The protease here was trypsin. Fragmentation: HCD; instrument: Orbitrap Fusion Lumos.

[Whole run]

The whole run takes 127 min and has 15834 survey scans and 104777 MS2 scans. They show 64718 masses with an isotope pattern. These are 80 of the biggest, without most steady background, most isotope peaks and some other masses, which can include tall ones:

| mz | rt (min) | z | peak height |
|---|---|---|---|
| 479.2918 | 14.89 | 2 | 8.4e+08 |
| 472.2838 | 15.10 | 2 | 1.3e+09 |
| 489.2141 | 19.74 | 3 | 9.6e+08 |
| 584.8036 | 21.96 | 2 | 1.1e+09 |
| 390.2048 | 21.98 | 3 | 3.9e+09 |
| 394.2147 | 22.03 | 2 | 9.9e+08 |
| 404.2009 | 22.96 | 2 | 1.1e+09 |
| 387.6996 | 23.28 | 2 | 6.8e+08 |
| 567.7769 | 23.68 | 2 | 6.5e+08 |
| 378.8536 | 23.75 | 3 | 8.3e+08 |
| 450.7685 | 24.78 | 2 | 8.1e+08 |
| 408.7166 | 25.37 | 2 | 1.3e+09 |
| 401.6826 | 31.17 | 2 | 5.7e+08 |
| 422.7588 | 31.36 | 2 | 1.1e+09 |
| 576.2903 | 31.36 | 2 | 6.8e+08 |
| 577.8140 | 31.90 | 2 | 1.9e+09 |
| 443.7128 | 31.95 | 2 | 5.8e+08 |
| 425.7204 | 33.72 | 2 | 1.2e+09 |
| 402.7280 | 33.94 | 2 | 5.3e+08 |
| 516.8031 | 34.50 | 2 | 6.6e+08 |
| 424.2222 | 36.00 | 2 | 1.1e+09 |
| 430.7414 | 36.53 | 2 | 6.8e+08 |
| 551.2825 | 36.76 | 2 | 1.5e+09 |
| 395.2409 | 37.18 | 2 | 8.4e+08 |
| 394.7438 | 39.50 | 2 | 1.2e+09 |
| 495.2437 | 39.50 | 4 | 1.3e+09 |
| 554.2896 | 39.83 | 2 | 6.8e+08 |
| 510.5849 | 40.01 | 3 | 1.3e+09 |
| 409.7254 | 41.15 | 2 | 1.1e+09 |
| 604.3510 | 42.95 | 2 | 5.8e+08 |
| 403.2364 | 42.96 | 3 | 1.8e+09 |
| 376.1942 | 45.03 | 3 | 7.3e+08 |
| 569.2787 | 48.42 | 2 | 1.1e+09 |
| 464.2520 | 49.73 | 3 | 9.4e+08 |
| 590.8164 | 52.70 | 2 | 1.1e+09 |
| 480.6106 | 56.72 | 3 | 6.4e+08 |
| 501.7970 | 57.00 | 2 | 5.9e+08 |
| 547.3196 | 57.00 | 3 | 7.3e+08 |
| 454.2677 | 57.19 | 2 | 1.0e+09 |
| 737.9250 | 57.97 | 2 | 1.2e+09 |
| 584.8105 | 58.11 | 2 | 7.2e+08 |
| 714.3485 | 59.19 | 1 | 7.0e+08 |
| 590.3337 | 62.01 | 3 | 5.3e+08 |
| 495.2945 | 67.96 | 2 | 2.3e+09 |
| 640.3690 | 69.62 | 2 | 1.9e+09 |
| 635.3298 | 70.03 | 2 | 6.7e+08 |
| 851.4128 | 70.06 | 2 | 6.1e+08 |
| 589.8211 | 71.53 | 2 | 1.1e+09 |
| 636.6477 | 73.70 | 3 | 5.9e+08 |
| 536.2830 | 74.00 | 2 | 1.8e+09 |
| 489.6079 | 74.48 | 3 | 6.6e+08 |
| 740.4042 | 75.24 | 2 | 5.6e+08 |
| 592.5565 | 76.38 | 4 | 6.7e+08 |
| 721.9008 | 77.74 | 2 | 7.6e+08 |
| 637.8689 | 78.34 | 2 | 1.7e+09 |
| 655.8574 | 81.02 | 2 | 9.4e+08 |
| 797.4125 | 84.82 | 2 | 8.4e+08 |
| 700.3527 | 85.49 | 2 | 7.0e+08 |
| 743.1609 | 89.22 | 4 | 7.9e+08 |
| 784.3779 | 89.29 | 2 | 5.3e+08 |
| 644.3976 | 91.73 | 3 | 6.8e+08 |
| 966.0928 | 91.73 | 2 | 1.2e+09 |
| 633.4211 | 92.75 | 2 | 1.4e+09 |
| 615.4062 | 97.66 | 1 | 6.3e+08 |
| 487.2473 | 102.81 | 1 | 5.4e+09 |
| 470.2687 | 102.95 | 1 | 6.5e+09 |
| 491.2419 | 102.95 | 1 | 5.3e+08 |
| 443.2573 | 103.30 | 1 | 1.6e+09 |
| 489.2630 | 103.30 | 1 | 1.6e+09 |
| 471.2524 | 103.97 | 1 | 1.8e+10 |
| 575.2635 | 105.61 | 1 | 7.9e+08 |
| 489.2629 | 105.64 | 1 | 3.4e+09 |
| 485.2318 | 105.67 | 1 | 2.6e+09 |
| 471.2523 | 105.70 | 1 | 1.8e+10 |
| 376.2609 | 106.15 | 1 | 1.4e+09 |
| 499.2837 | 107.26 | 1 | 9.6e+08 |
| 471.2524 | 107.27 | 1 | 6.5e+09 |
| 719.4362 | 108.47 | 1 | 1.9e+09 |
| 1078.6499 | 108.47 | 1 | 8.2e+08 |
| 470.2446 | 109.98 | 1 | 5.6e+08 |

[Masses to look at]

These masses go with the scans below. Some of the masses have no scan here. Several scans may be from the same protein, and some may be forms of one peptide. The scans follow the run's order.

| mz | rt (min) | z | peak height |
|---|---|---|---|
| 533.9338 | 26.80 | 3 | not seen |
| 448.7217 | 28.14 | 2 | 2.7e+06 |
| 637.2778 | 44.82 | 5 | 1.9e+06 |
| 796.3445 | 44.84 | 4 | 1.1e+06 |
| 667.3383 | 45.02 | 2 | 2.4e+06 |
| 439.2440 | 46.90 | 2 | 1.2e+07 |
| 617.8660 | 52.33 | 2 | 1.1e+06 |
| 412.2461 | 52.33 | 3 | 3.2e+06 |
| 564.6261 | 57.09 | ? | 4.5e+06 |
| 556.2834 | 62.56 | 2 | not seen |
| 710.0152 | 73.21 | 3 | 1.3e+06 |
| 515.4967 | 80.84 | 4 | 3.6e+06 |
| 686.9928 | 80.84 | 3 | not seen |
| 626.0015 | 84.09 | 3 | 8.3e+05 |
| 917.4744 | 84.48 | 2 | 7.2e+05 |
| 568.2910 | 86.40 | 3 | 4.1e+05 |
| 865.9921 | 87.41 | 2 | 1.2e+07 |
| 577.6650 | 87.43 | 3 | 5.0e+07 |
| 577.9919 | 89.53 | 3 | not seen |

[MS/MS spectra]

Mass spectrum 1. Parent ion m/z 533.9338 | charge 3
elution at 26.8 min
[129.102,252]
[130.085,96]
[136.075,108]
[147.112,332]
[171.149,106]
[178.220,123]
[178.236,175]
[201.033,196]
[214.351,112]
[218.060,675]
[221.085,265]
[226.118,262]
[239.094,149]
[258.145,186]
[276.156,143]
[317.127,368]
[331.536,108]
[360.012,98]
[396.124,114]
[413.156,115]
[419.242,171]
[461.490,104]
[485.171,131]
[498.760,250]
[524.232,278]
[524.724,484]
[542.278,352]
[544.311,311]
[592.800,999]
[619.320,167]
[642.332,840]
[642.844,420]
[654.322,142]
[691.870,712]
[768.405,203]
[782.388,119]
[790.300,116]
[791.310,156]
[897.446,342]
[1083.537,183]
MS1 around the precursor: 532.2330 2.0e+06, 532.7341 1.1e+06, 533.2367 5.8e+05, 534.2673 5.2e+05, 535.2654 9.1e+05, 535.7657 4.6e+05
Fragment ions: 129.102 [y1-H2O], 130.085 [y1-NH3], 147.112 [y1], 218.060 [b2], 317.127 [b3], 498.760 [y9++], 542.278 [y10++], 544.311 [y5], 592.800 [y11++], 642.332 [y12++], 691.870 [y13++], 768.405 [y7], 897.446 [y8], 1083.537 [y10]
Top hit: GC[Carbamidomethyl]VVTSVESHPDGKK, firm, 99%

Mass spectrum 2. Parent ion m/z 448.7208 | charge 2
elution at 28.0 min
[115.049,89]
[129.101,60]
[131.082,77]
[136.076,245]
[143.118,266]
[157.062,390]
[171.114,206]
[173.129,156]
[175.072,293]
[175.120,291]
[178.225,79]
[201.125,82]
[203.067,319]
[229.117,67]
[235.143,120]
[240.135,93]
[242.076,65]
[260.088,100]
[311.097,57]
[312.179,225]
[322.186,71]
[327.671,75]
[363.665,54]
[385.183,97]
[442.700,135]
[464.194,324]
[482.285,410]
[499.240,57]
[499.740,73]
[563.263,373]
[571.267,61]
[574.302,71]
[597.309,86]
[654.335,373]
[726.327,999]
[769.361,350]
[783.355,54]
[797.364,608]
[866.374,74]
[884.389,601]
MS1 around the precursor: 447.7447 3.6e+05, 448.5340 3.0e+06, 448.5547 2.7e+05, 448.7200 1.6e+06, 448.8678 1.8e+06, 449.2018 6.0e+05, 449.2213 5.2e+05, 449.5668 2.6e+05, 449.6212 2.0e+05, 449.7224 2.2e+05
Fragment ions: 136.076 [imm(Y)], 143.118 [a2], 171.114 [b2], 175.120 [y1], 363.665 [y5++], 464.194 [y3], 563.263 [y4], 726.327 [y5], 797.364 [y6]
Top hit: VAYVC[Carbamidomethyl]ER, firm, 99%
Probably mixed in: SDGSLDDGDGIHR (3+, m/z 448.53): 203.067 [b2], 260.088 [b3], 312.179 [y2], 482.285 [y4], 597.309 [y5], 654.335 [y6], 769.361 [y7], 884.389 [y8]

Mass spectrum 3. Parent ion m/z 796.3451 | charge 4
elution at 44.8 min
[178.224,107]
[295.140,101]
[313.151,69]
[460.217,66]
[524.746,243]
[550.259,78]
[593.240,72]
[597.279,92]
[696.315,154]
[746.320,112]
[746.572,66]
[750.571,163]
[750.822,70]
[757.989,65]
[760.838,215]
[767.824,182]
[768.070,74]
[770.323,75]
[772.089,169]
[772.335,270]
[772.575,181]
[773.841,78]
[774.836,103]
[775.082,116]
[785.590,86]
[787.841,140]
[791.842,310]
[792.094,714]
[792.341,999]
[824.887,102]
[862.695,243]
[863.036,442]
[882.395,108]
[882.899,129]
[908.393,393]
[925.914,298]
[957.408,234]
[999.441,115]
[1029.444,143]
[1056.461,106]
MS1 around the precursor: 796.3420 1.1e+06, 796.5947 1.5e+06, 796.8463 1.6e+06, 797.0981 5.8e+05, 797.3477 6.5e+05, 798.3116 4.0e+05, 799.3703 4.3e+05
Fragment ions: 295.140 [b3-H2O], 313.151 [b3], 460.217 [b4], 524.746 [y8++], 550.259 [y13+++], 593.240 [b10++], 597.279 [b5], 696.315 [y11++], 757.989 [y18+++], 760.838 [y12++], 791.842 [parent-H2O++++], 792.094 [parent-NH3++++], 792.341 [parent-NH3++++ M+1], 824.887 [y13++], 862.695 [y21+++], 863.036 [y21+++ M+1], 882.395 [y14++], 882.899 [y14++ M+1], 908.393 [y22+++], 925.914 [y15++], 957.408 [y23+++], 999.441 [y16++], 1056.461 [y17++]
Top hit: PSQFHGEQC[Carbamidomethyl]NFSDKEVEDC[Carbamidomethyl]VSNRPC[Carbamidomethyl]R, good, 90%

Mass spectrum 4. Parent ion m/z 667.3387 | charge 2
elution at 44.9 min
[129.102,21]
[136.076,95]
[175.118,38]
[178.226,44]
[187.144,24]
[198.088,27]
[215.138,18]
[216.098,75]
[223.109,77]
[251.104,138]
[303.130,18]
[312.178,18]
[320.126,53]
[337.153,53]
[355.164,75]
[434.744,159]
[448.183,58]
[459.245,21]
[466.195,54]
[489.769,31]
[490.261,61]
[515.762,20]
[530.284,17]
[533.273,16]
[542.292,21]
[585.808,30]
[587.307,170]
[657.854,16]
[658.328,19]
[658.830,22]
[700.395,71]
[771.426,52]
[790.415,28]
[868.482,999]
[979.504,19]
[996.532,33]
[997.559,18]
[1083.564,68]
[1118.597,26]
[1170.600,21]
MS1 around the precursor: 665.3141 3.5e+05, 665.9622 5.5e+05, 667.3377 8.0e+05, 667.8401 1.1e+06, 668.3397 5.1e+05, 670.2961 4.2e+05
Fragment ions: 136.076 [imm(Y)], 175.118 [y1], 198.088 [internal-SQ-H2O], 216.098 [internal-SQ], 223.109 [a2], 251.104 [b2], 303.130 [internal-SSQ], 312.178 [y2], 320.126 [b3-H2O], 434.744 [y8++], 448.183 [b4-H2O], 459.245 [y3], 466.195 [b4], 490.261 [y9-NH3++], 530.284 [y4], 542.292 [y10++], 585.808 [y11++], 587.307 [y5], 658.328 [parent-H2O++], 658.830 [parent-NH3++], 700.395 [y6], 771.426 [y7], 868.482 [y8], 979.504 [y9-NH3], 996.532 [y9], 1083.564 [y10], 1170.600 [y11]
Top hit: YSSQPALGAFHR, firm, 99%

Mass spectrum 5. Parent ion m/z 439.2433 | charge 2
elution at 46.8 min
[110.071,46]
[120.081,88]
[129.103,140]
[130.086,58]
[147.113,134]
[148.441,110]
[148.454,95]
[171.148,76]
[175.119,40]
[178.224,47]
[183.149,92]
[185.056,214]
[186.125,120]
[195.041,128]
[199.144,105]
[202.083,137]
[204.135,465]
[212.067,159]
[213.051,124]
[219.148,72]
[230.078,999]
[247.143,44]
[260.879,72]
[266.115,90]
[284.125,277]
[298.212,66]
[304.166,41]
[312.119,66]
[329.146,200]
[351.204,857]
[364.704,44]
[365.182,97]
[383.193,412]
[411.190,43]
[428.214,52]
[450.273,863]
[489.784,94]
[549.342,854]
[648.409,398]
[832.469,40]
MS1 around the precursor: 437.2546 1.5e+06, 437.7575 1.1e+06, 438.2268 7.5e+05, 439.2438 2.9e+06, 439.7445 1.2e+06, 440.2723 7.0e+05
Fragment ions: 120.081 [imm(F)], 129.103 [y1-H2O], 130.086 [y1-NH3], 147.113 [y1], 171.148 [internal-VV-CO], 186.125 [y2-H2O], 199.144 [internal-VV], 202.083 [a2], 204.135 [y2], 212.067 [b2-H2O], 213.051 [b2-NH3], 219.148 [internal-VF-CO], 230.078 [b2], 247.143 [internal-VF], 298.212 [internal-VVV], 304.166 [internal-VFG], 312.119 [b3-NH3], 329.146 [b3], 351.204 [y3], 411.190 [b4-NH3], 428.214 [b4], 450.273 [y4], 549.342 [y5], 648.409 [y6]
Top hit: DNVVVFGK, firm, 99%

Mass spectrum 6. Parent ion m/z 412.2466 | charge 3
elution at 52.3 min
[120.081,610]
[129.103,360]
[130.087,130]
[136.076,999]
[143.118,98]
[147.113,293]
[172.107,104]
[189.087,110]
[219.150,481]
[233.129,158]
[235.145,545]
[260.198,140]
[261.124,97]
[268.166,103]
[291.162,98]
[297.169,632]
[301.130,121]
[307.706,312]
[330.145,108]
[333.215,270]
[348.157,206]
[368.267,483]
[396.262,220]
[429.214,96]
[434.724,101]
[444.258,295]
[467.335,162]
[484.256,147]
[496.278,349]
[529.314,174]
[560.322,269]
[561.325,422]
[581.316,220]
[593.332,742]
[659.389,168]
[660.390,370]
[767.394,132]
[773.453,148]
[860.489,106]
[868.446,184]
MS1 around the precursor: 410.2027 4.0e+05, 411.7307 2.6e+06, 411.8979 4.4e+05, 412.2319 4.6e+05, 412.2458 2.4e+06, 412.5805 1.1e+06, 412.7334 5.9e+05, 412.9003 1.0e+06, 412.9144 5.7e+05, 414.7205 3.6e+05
Fragment ions: 120.081 [imm(F)], 129.103 [y1-H2O], 130.087 [y1-NH3], 136.076 [imm(Y)], 147.113 [y1], 219.150 [a2], 233.129 [internal-PY-CO], 261.124 [internal-PY], 268.166 [internal-PGI], 297.169 [y5++], 330.145 [internal-PYS-H2O], 333.215 [y3], 348.157 [internal-PYS], 396.262 [internal-KPGI], 496.278 [y4], 529.314 [b5], 593.332 [y5], 860.489 [y8]
Top hit: FVKPGIPYSVK, firm, 99%

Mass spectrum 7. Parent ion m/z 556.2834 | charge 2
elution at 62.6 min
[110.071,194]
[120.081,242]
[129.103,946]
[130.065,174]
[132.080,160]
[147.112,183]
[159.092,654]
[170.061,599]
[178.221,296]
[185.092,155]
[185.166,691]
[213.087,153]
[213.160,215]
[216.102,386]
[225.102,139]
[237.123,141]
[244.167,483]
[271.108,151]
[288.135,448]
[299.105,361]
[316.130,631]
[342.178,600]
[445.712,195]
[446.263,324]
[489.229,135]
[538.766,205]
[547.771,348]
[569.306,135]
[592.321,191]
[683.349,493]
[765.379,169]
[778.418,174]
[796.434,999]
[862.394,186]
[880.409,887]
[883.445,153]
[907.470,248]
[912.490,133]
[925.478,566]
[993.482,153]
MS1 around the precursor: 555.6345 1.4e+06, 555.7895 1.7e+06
Fragment ions: 110.071 [imm(H)], 159.092 [imm(W)], 288.135 [a2], 316.130 [b2], 342.178 [y3], 445.712 [b7-NH3++], 489.229 [b8-NH3++], 547.771 [parent-NH3++], 569.306 [y5], 683.349 [y6], 778.418 [y7-H2O], 796.434 [y7], 907.470 [y8-H2O], 925.478 [y8]
Top hit: WEINNIHSV, firm, 99%

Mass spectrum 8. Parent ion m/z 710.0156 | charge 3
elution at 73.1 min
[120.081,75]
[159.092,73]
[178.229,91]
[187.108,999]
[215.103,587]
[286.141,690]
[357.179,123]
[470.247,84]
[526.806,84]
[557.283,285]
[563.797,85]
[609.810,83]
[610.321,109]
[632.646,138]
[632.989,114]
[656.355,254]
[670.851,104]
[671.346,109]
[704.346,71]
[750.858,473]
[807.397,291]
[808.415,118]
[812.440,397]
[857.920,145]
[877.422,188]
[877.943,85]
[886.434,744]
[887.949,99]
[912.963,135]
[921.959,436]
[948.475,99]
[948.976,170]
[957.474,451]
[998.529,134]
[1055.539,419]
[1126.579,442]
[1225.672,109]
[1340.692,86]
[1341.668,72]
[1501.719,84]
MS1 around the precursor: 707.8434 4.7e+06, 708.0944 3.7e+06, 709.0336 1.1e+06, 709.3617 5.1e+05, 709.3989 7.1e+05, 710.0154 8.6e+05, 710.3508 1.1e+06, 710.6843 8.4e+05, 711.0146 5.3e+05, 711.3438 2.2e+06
Fragment ions: 159.092 [imm(W)], 187.108 [a2], 215.103 [b2], 286.141 [b3], 357.179 [b4], 470.247 [y4], 557.283 [y5], 563.797 [y11++], 610.321 [b7-H2O], 656.355 [y6], 670.851 [y13++], 704.346 [parent-NH3+++], 750.858 [y14++], 807.397 [y15++], 812.440 [y8], 857.920 [y16++], 877.422 [y17-H2O++], 886.434 [y17++], 921.959 [y18++], 948.475 [y19-H2O++], 948.976 [y19-H2O++ M+1], 957.474 [y19++], 998.529 [y9], 1055.539 [y10], 1126.579 [y11], 1340.692 [y13]
Top hit: DVAAGTLC[Carbamidomethyl]DVAGWGVVSHTGR, firm, 99%

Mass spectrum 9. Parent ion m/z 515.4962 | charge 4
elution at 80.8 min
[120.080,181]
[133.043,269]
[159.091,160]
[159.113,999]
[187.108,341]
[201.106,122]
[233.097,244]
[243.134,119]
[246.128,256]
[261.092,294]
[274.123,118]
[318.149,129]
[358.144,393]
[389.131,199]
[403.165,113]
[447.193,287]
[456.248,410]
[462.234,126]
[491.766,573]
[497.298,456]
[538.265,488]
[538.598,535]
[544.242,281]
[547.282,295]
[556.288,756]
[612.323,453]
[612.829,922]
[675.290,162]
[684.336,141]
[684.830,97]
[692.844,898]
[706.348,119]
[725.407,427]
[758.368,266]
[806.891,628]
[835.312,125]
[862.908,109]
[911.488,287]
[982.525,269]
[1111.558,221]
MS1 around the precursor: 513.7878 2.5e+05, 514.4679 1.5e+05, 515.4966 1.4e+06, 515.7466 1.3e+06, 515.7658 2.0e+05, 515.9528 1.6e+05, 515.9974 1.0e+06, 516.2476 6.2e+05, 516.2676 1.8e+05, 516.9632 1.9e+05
Fragment ions: 133.043 [imm(C(cam))], 159.091 [imm(W)], 159.113 [a2], 187.108 [b2], 233.097 [internal-ME-CO], 243.134 [internal-LE], 246.128 [internal-C[Carbamidomethyl]L-CO], 261.092 [internal-ME], 274.123 [internal-C[Carbamidomethyl]L], 318.149 [b3], 358.144 [internal-MEP], 389.131 [internal-PMC[Carbamidomethyl]], 403.165 [internal-C[Carbamidomethyl]LE], 447.193 [b4], 456.248 [y7++], 462.234 [y11+++], 491.766 [y8++], 497.298 [y4], 538.265 [y13+++], 538.598 [y13+++ M+1], 544.242 [b5], 547.282 [y9-H2O++], 556.288 [y9++], 612.323 [y5], 612.829 [y10++], 675.290 [b6], 684.336 [y11-NH3++], 692.844 [y11++], 725.407 [y6], 758.368 [y12++], 806.891 [y13++], 835.312 [b7], 862.908 [y14-NH3++], 911.488 [y7], 982.525 [y8], 1111.558 [y9]
Top hit: SVMEPMC[Carbamidomethyl]LEAWLDGHRK, firm, 99%

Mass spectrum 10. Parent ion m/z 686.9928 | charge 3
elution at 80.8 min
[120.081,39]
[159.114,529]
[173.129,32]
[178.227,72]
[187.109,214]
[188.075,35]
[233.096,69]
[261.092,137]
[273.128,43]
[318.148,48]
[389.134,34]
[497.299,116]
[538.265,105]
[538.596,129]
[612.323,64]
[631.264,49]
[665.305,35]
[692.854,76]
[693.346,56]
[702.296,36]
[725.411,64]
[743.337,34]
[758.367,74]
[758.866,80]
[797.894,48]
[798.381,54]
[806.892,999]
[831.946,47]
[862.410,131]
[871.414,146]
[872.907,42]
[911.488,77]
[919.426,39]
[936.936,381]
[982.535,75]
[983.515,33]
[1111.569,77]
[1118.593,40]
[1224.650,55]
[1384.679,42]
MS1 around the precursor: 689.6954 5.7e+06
Same neutral mass as scan 9, at another charge and at about the same time. Recurring here: scan 9's b3, y4, y5, y6, y7, y9, y12++ and y13++.
Fragment ions: 159.114 [a2], 187.109 [b2], 233.096 [internal-ME-CO], 261.092 [internal-ME], 318.148 [b3], 389.134 [internal-PMC[Carbamidomethyl]], 497.299 [y4], 612.323 [y5], 631.264 [internal-PMC[Carbamidomethyl]LE], 702.296 [internal-PMC[Carbamidomethyl]LEA], 725.411 [y6], 758.367 [y12++], 758.866 [y12++ M+1], 797.894 [y13-H2O++], 798.381 [y13-NH3++], 806.892 [y13++], 862.410 [y14-H2O++], 871.414 [y14++], 911.488 [y7], 936.936 [y15++], 1111.569 [y9], 1224.650 [y10], 1384.679 [y11]
Top hit: SVMEPMC[Carbamidomethyl]LEAWLDGHRK, firm, 99%

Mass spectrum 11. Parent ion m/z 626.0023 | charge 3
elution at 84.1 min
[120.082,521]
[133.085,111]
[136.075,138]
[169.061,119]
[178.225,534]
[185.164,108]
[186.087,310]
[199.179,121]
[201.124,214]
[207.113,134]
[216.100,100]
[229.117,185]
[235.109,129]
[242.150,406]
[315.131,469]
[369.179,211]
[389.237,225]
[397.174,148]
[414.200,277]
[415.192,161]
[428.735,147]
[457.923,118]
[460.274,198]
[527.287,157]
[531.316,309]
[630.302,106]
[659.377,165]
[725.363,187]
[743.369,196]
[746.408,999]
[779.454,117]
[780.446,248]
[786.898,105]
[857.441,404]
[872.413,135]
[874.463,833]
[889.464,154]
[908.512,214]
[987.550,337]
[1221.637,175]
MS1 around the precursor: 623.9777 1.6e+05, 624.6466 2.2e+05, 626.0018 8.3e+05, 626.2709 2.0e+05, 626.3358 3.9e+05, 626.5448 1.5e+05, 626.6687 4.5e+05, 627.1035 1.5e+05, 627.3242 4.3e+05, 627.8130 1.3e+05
Fragment ions: 120.082 [imm(F)], 169.061 [b2-NH3], 186.087 [b2], 201.124 [internal-EV-CO], 207.113 [internal-SF-CO], 216.100 [internal-QS], 229.117 [internal-EV], 235.109 [internal-SF], 242.150 [internal-LQ], 315.131 [b3], 389.237 [y3], 397.174 [b4-NH3], 414.200 [b4], 415.192 [internal-QSQA], 428.735 [y8-H2O++], 460.274 [y4], 527.287 [b5], 531.316 [y5], 659.377 [y6], 746.408 [y7], 857.441 [y8-NH3], 872.413 [b8-NH3], 874.463 [y8], 987.550 [y9], 1221.637 [y11]
Top hit: ANEVLQSFLQSQAALEK, firm, 99%

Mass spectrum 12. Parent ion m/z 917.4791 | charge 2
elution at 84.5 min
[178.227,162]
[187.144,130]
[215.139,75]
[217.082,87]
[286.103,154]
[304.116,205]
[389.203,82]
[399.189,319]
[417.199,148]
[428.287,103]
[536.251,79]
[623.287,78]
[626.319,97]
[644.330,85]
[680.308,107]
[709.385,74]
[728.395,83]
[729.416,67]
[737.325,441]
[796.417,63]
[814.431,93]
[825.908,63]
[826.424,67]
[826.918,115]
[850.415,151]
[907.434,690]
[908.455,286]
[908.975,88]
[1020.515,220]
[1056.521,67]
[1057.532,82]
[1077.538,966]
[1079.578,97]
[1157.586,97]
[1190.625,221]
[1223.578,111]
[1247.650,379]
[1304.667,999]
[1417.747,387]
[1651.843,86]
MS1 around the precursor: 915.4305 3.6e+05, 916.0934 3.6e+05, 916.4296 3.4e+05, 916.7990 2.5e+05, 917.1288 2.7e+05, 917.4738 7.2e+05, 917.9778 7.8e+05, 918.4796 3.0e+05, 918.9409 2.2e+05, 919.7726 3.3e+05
Fragment ions: 217.082 [b2], 286.103 [b3-H2O], 304.116 [b3], 389.203 [a4], 399.189 [b4-H2O], 417.199 [b4], 536.251 [y5], 623.287 [y6], 626.319 [b7-H2O], 644.330 [b7], 680.308 [y7], 709.385 [y16++], 737.325 [y8], 796.417 [b9-H2O], 814.431 [b9], 850.415 [y9], 907.434 [y10], 908.455 [parent-H2O++], 908.975 [parent-NH3++], 1020.515 [y11], 1077.538 [y12], 1190.625 [y13], 1247.650 [y14], 1304.667 [y15], 1417.747 [y16]
Top hit: SESILGGLGLGLGGSGC[Carbamidomethyl]TAK, firm, 99%

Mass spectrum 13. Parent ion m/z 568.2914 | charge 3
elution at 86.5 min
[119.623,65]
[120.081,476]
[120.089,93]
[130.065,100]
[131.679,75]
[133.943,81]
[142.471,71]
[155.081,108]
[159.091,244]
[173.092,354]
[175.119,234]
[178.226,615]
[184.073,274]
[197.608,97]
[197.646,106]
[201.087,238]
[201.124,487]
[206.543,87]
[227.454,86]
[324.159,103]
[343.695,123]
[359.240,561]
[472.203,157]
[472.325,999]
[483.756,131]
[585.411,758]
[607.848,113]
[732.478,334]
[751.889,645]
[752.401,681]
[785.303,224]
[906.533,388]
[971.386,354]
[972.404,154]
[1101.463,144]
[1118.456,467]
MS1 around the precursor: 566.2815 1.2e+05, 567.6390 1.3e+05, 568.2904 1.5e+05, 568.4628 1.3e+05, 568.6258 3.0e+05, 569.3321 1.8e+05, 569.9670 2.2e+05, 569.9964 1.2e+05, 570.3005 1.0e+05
Fragment ions: 120.081 [imm(F)], 159.091 [imm(W)], 173.092 [a2], 175.119 [y1], 201.087 [b2], 359.240 [y3], 472.325 [y4], 585.411 [y5], 732.478 [y6], 751.889 [y13++], 785.303 [b8], 971.386 [b9], 1118.456 [b10]
Top hit: AESSDHSAWFLIALR, firm, 99%

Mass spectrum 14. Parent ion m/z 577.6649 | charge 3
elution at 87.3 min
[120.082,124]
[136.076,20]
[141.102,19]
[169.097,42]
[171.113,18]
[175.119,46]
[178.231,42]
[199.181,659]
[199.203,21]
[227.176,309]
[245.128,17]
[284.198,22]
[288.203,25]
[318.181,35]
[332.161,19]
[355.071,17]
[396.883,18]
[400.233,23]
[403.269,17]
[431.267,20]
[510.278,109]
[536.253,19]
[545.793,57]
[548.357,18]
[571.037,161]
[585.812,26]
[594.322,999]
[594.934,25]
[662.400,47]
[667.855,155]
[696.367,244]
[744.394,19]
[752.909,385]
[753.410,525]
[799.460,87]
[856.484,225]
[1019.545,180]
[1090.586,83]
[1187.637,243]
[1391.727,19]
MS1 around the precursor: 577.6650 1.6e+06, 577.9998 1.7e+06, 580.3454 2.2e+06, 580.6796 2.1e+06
Fragment ions: 120.082 [imm(F)], 136.076 [imm(Y)], 141.102 [internal-PA-CO], 169.097 [internal-PA], 171.113 [internal-IG], 175.119 [y1], 199.181 [a2], 227.176 [b2], 245.128 [internal-FP], 284.198 [internal-IIG], 288.203 [y2], 318.181 [internal-IGF], 332.161 [internal-PAY], 400.233 [y6++], 431.267 [internal-IIGF], 510.278 [y8++], 545.793 [y9++], 548.357 [y4], 585.812 [y10-NH3++], 594.322 [y10++], 662.400 [y5], 667.855 [y11++], 696.367 [y12++], 744.394 [y13-NH3++], 752.909 [y13++], 753.410 [y13++ M+1], 799.460 [y6], 856.484 [y7], 1019.545 [y8], 1090.586 [y9], 1187.637 [y10], 1391.727 [y12]
Top hit: LIIGFPAYGHNFILR, firm, 99%

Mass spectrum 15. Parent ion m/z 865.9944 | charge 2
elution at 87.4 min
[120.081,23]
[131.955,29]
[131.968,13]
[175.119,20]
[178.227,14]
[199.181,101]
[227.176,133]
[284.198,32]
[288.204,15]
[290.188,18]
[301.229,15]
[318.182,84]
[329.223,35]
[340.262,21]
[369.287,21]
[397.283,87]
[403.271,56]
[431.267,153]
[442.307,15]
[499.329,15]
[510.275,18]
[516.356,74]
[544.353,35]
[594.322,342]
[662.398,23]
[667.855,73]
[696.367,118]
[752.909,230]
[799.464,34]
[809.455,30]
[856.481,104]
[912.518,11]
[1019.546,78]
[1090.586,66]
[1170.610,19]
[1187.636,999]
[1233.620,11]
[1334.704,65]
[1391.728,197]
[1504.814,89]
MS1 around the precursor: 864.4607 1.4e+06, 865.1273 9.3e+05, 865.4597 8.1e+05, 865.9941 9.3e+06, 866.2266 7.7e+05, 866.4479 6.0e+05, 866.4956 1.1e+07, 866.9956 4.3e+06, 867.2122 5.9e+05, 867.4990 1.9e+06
The same neutral mass as scan 14, at another charge and at about the same time. The peaks in common include scan 14's y8++, y9, y10, y10++, y11++, y12, y12++ and y13++.
Fragment ions: 120.081 [imm(F)], 175.119 [y1], 199.181 [a2], 227.176 [b2], 284.198 [internal-IIG], 288.204 [y2], 318.182 [internal-IGF], 340.262 [b3], 369.287 [a4], 397.283 [b4], 431.267 [internal-IIGF], 510.275 [y8++], 516.356 [a5], 544.353 [b5], 594.322 [y10++], 662.398 [y5], 667.855 [y11++], 696.367 [y12++], 752.909 [y13++], 799.464 [y6], 809.455 [y14++], 856.481 [y7], 1019.546 [y8], 1090.586 [y9], 1170.610 [y10-NH3], 1187.636 [y10], 1334.704 [y11], 1391.728 [y12], 1504.814 [y13]
Top hit: LIIGFPAYGHNFILR, firm, 99%

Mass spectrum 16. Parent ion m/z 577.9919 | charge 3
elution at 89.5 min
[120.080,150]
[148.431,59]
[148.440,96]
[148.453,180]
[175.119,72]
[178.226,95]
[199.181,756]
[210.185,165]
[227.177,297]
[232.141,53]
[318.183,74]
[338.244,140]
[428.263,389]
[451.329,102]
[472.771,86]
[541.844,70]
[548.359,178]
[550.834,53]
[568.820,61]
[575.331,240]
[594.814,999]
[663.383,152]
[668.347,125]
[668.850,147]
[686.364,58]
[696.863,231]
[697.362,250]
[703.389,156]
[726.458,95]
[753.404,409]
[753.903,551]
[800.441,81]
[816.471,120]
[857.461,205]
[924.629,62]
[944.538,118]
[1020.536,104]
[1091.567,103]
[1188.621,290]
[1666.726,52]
Against scan 15, the neutral mass is about 0.98 Da heavier. Shared peaks include scan 15's b2 and y1. Moved by the same mass: that scan's y5 to 663.383, y6 to 800.441, y7 to 857.461, y8 to 1020.536, y9 to 1091.567.
Fragment ions: 120.080 [imm(F)], 175.119 [y1], 199.181 [a2], 227.177 [b2], 318.183 [internal-IGF], 548.359 [y4], 594.814 [y10++], 663.383 [y5], 668.347 [y11++], 668.850 [y11++ M+1], 696.863 [y12++], 697.362 [y12++ M+1], 753.404 [y13++], 753.903 [y13++ M+1], 800.441 [y6], 857.461 [y7], 1020.536 [y8], 1091.567 [y9], 1188.621 [y10]
Top hit: LIIGFPAYGHN[Deamidated]FILR, firm, 99%

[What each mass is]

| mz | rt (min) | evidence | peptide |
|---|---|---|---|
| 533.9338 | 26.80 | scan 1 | GC[Carbamidomethyl]VVTSVESHPDGKK |
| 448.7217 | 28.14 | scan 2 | VAYVC[Carbamidomethyl]ER |
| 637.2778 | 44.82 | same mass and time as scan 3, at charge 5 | PSQFHGEQC[Carbamidomethyl]NFSDKEVEDC[Carbamidomethyl]VSNRPC[Carbamidomethyl]R |
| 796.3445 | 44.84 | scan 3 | PSQFHGEQC[Carbamidomethyl]NFSDKEVEDC[Carbamidomethyl]VSNRPC[Carbamidomethyl]R |
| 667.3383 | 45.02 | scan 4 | YSSQPALGAFHR |
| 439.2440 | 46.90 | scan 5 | DNVVVFGK |
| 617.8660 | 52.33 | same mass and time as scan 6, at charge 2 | FVKPGIPYSVK |
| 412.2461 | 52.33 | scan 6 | FVKPGIPYSVK |
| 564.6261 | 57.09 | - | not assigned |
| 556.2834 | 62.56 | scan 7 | WEINNIHSV |
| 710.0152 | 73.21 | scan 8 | DVAAGTLC[Carbamidomethyl]DVAGWGVVSHTGR |
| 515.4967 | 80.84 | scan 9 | SVMEPMC[Carbamidomethyl]LEAWLDGHRK |
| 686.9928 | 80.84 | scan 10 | SVMEPMC[Carbamidomethyl]LEAWLDGHRK |
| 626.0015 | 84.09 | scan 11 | ANEVLQSFLQSQAALEK |
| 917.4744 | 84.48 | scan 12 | SESILGGLGLGLGGSGC[Carbamidomethyl]TAK |
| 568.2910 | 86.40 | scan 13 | AESSDHSAWFLIALR |
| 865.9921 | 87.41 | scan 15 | LIIGFPAYGHNFILR |
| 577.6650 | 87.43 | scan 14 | LIIGFPAYGHNFILR |
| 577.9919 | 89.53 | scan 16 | LIIGFPAYGHN[Deamidated]FILR |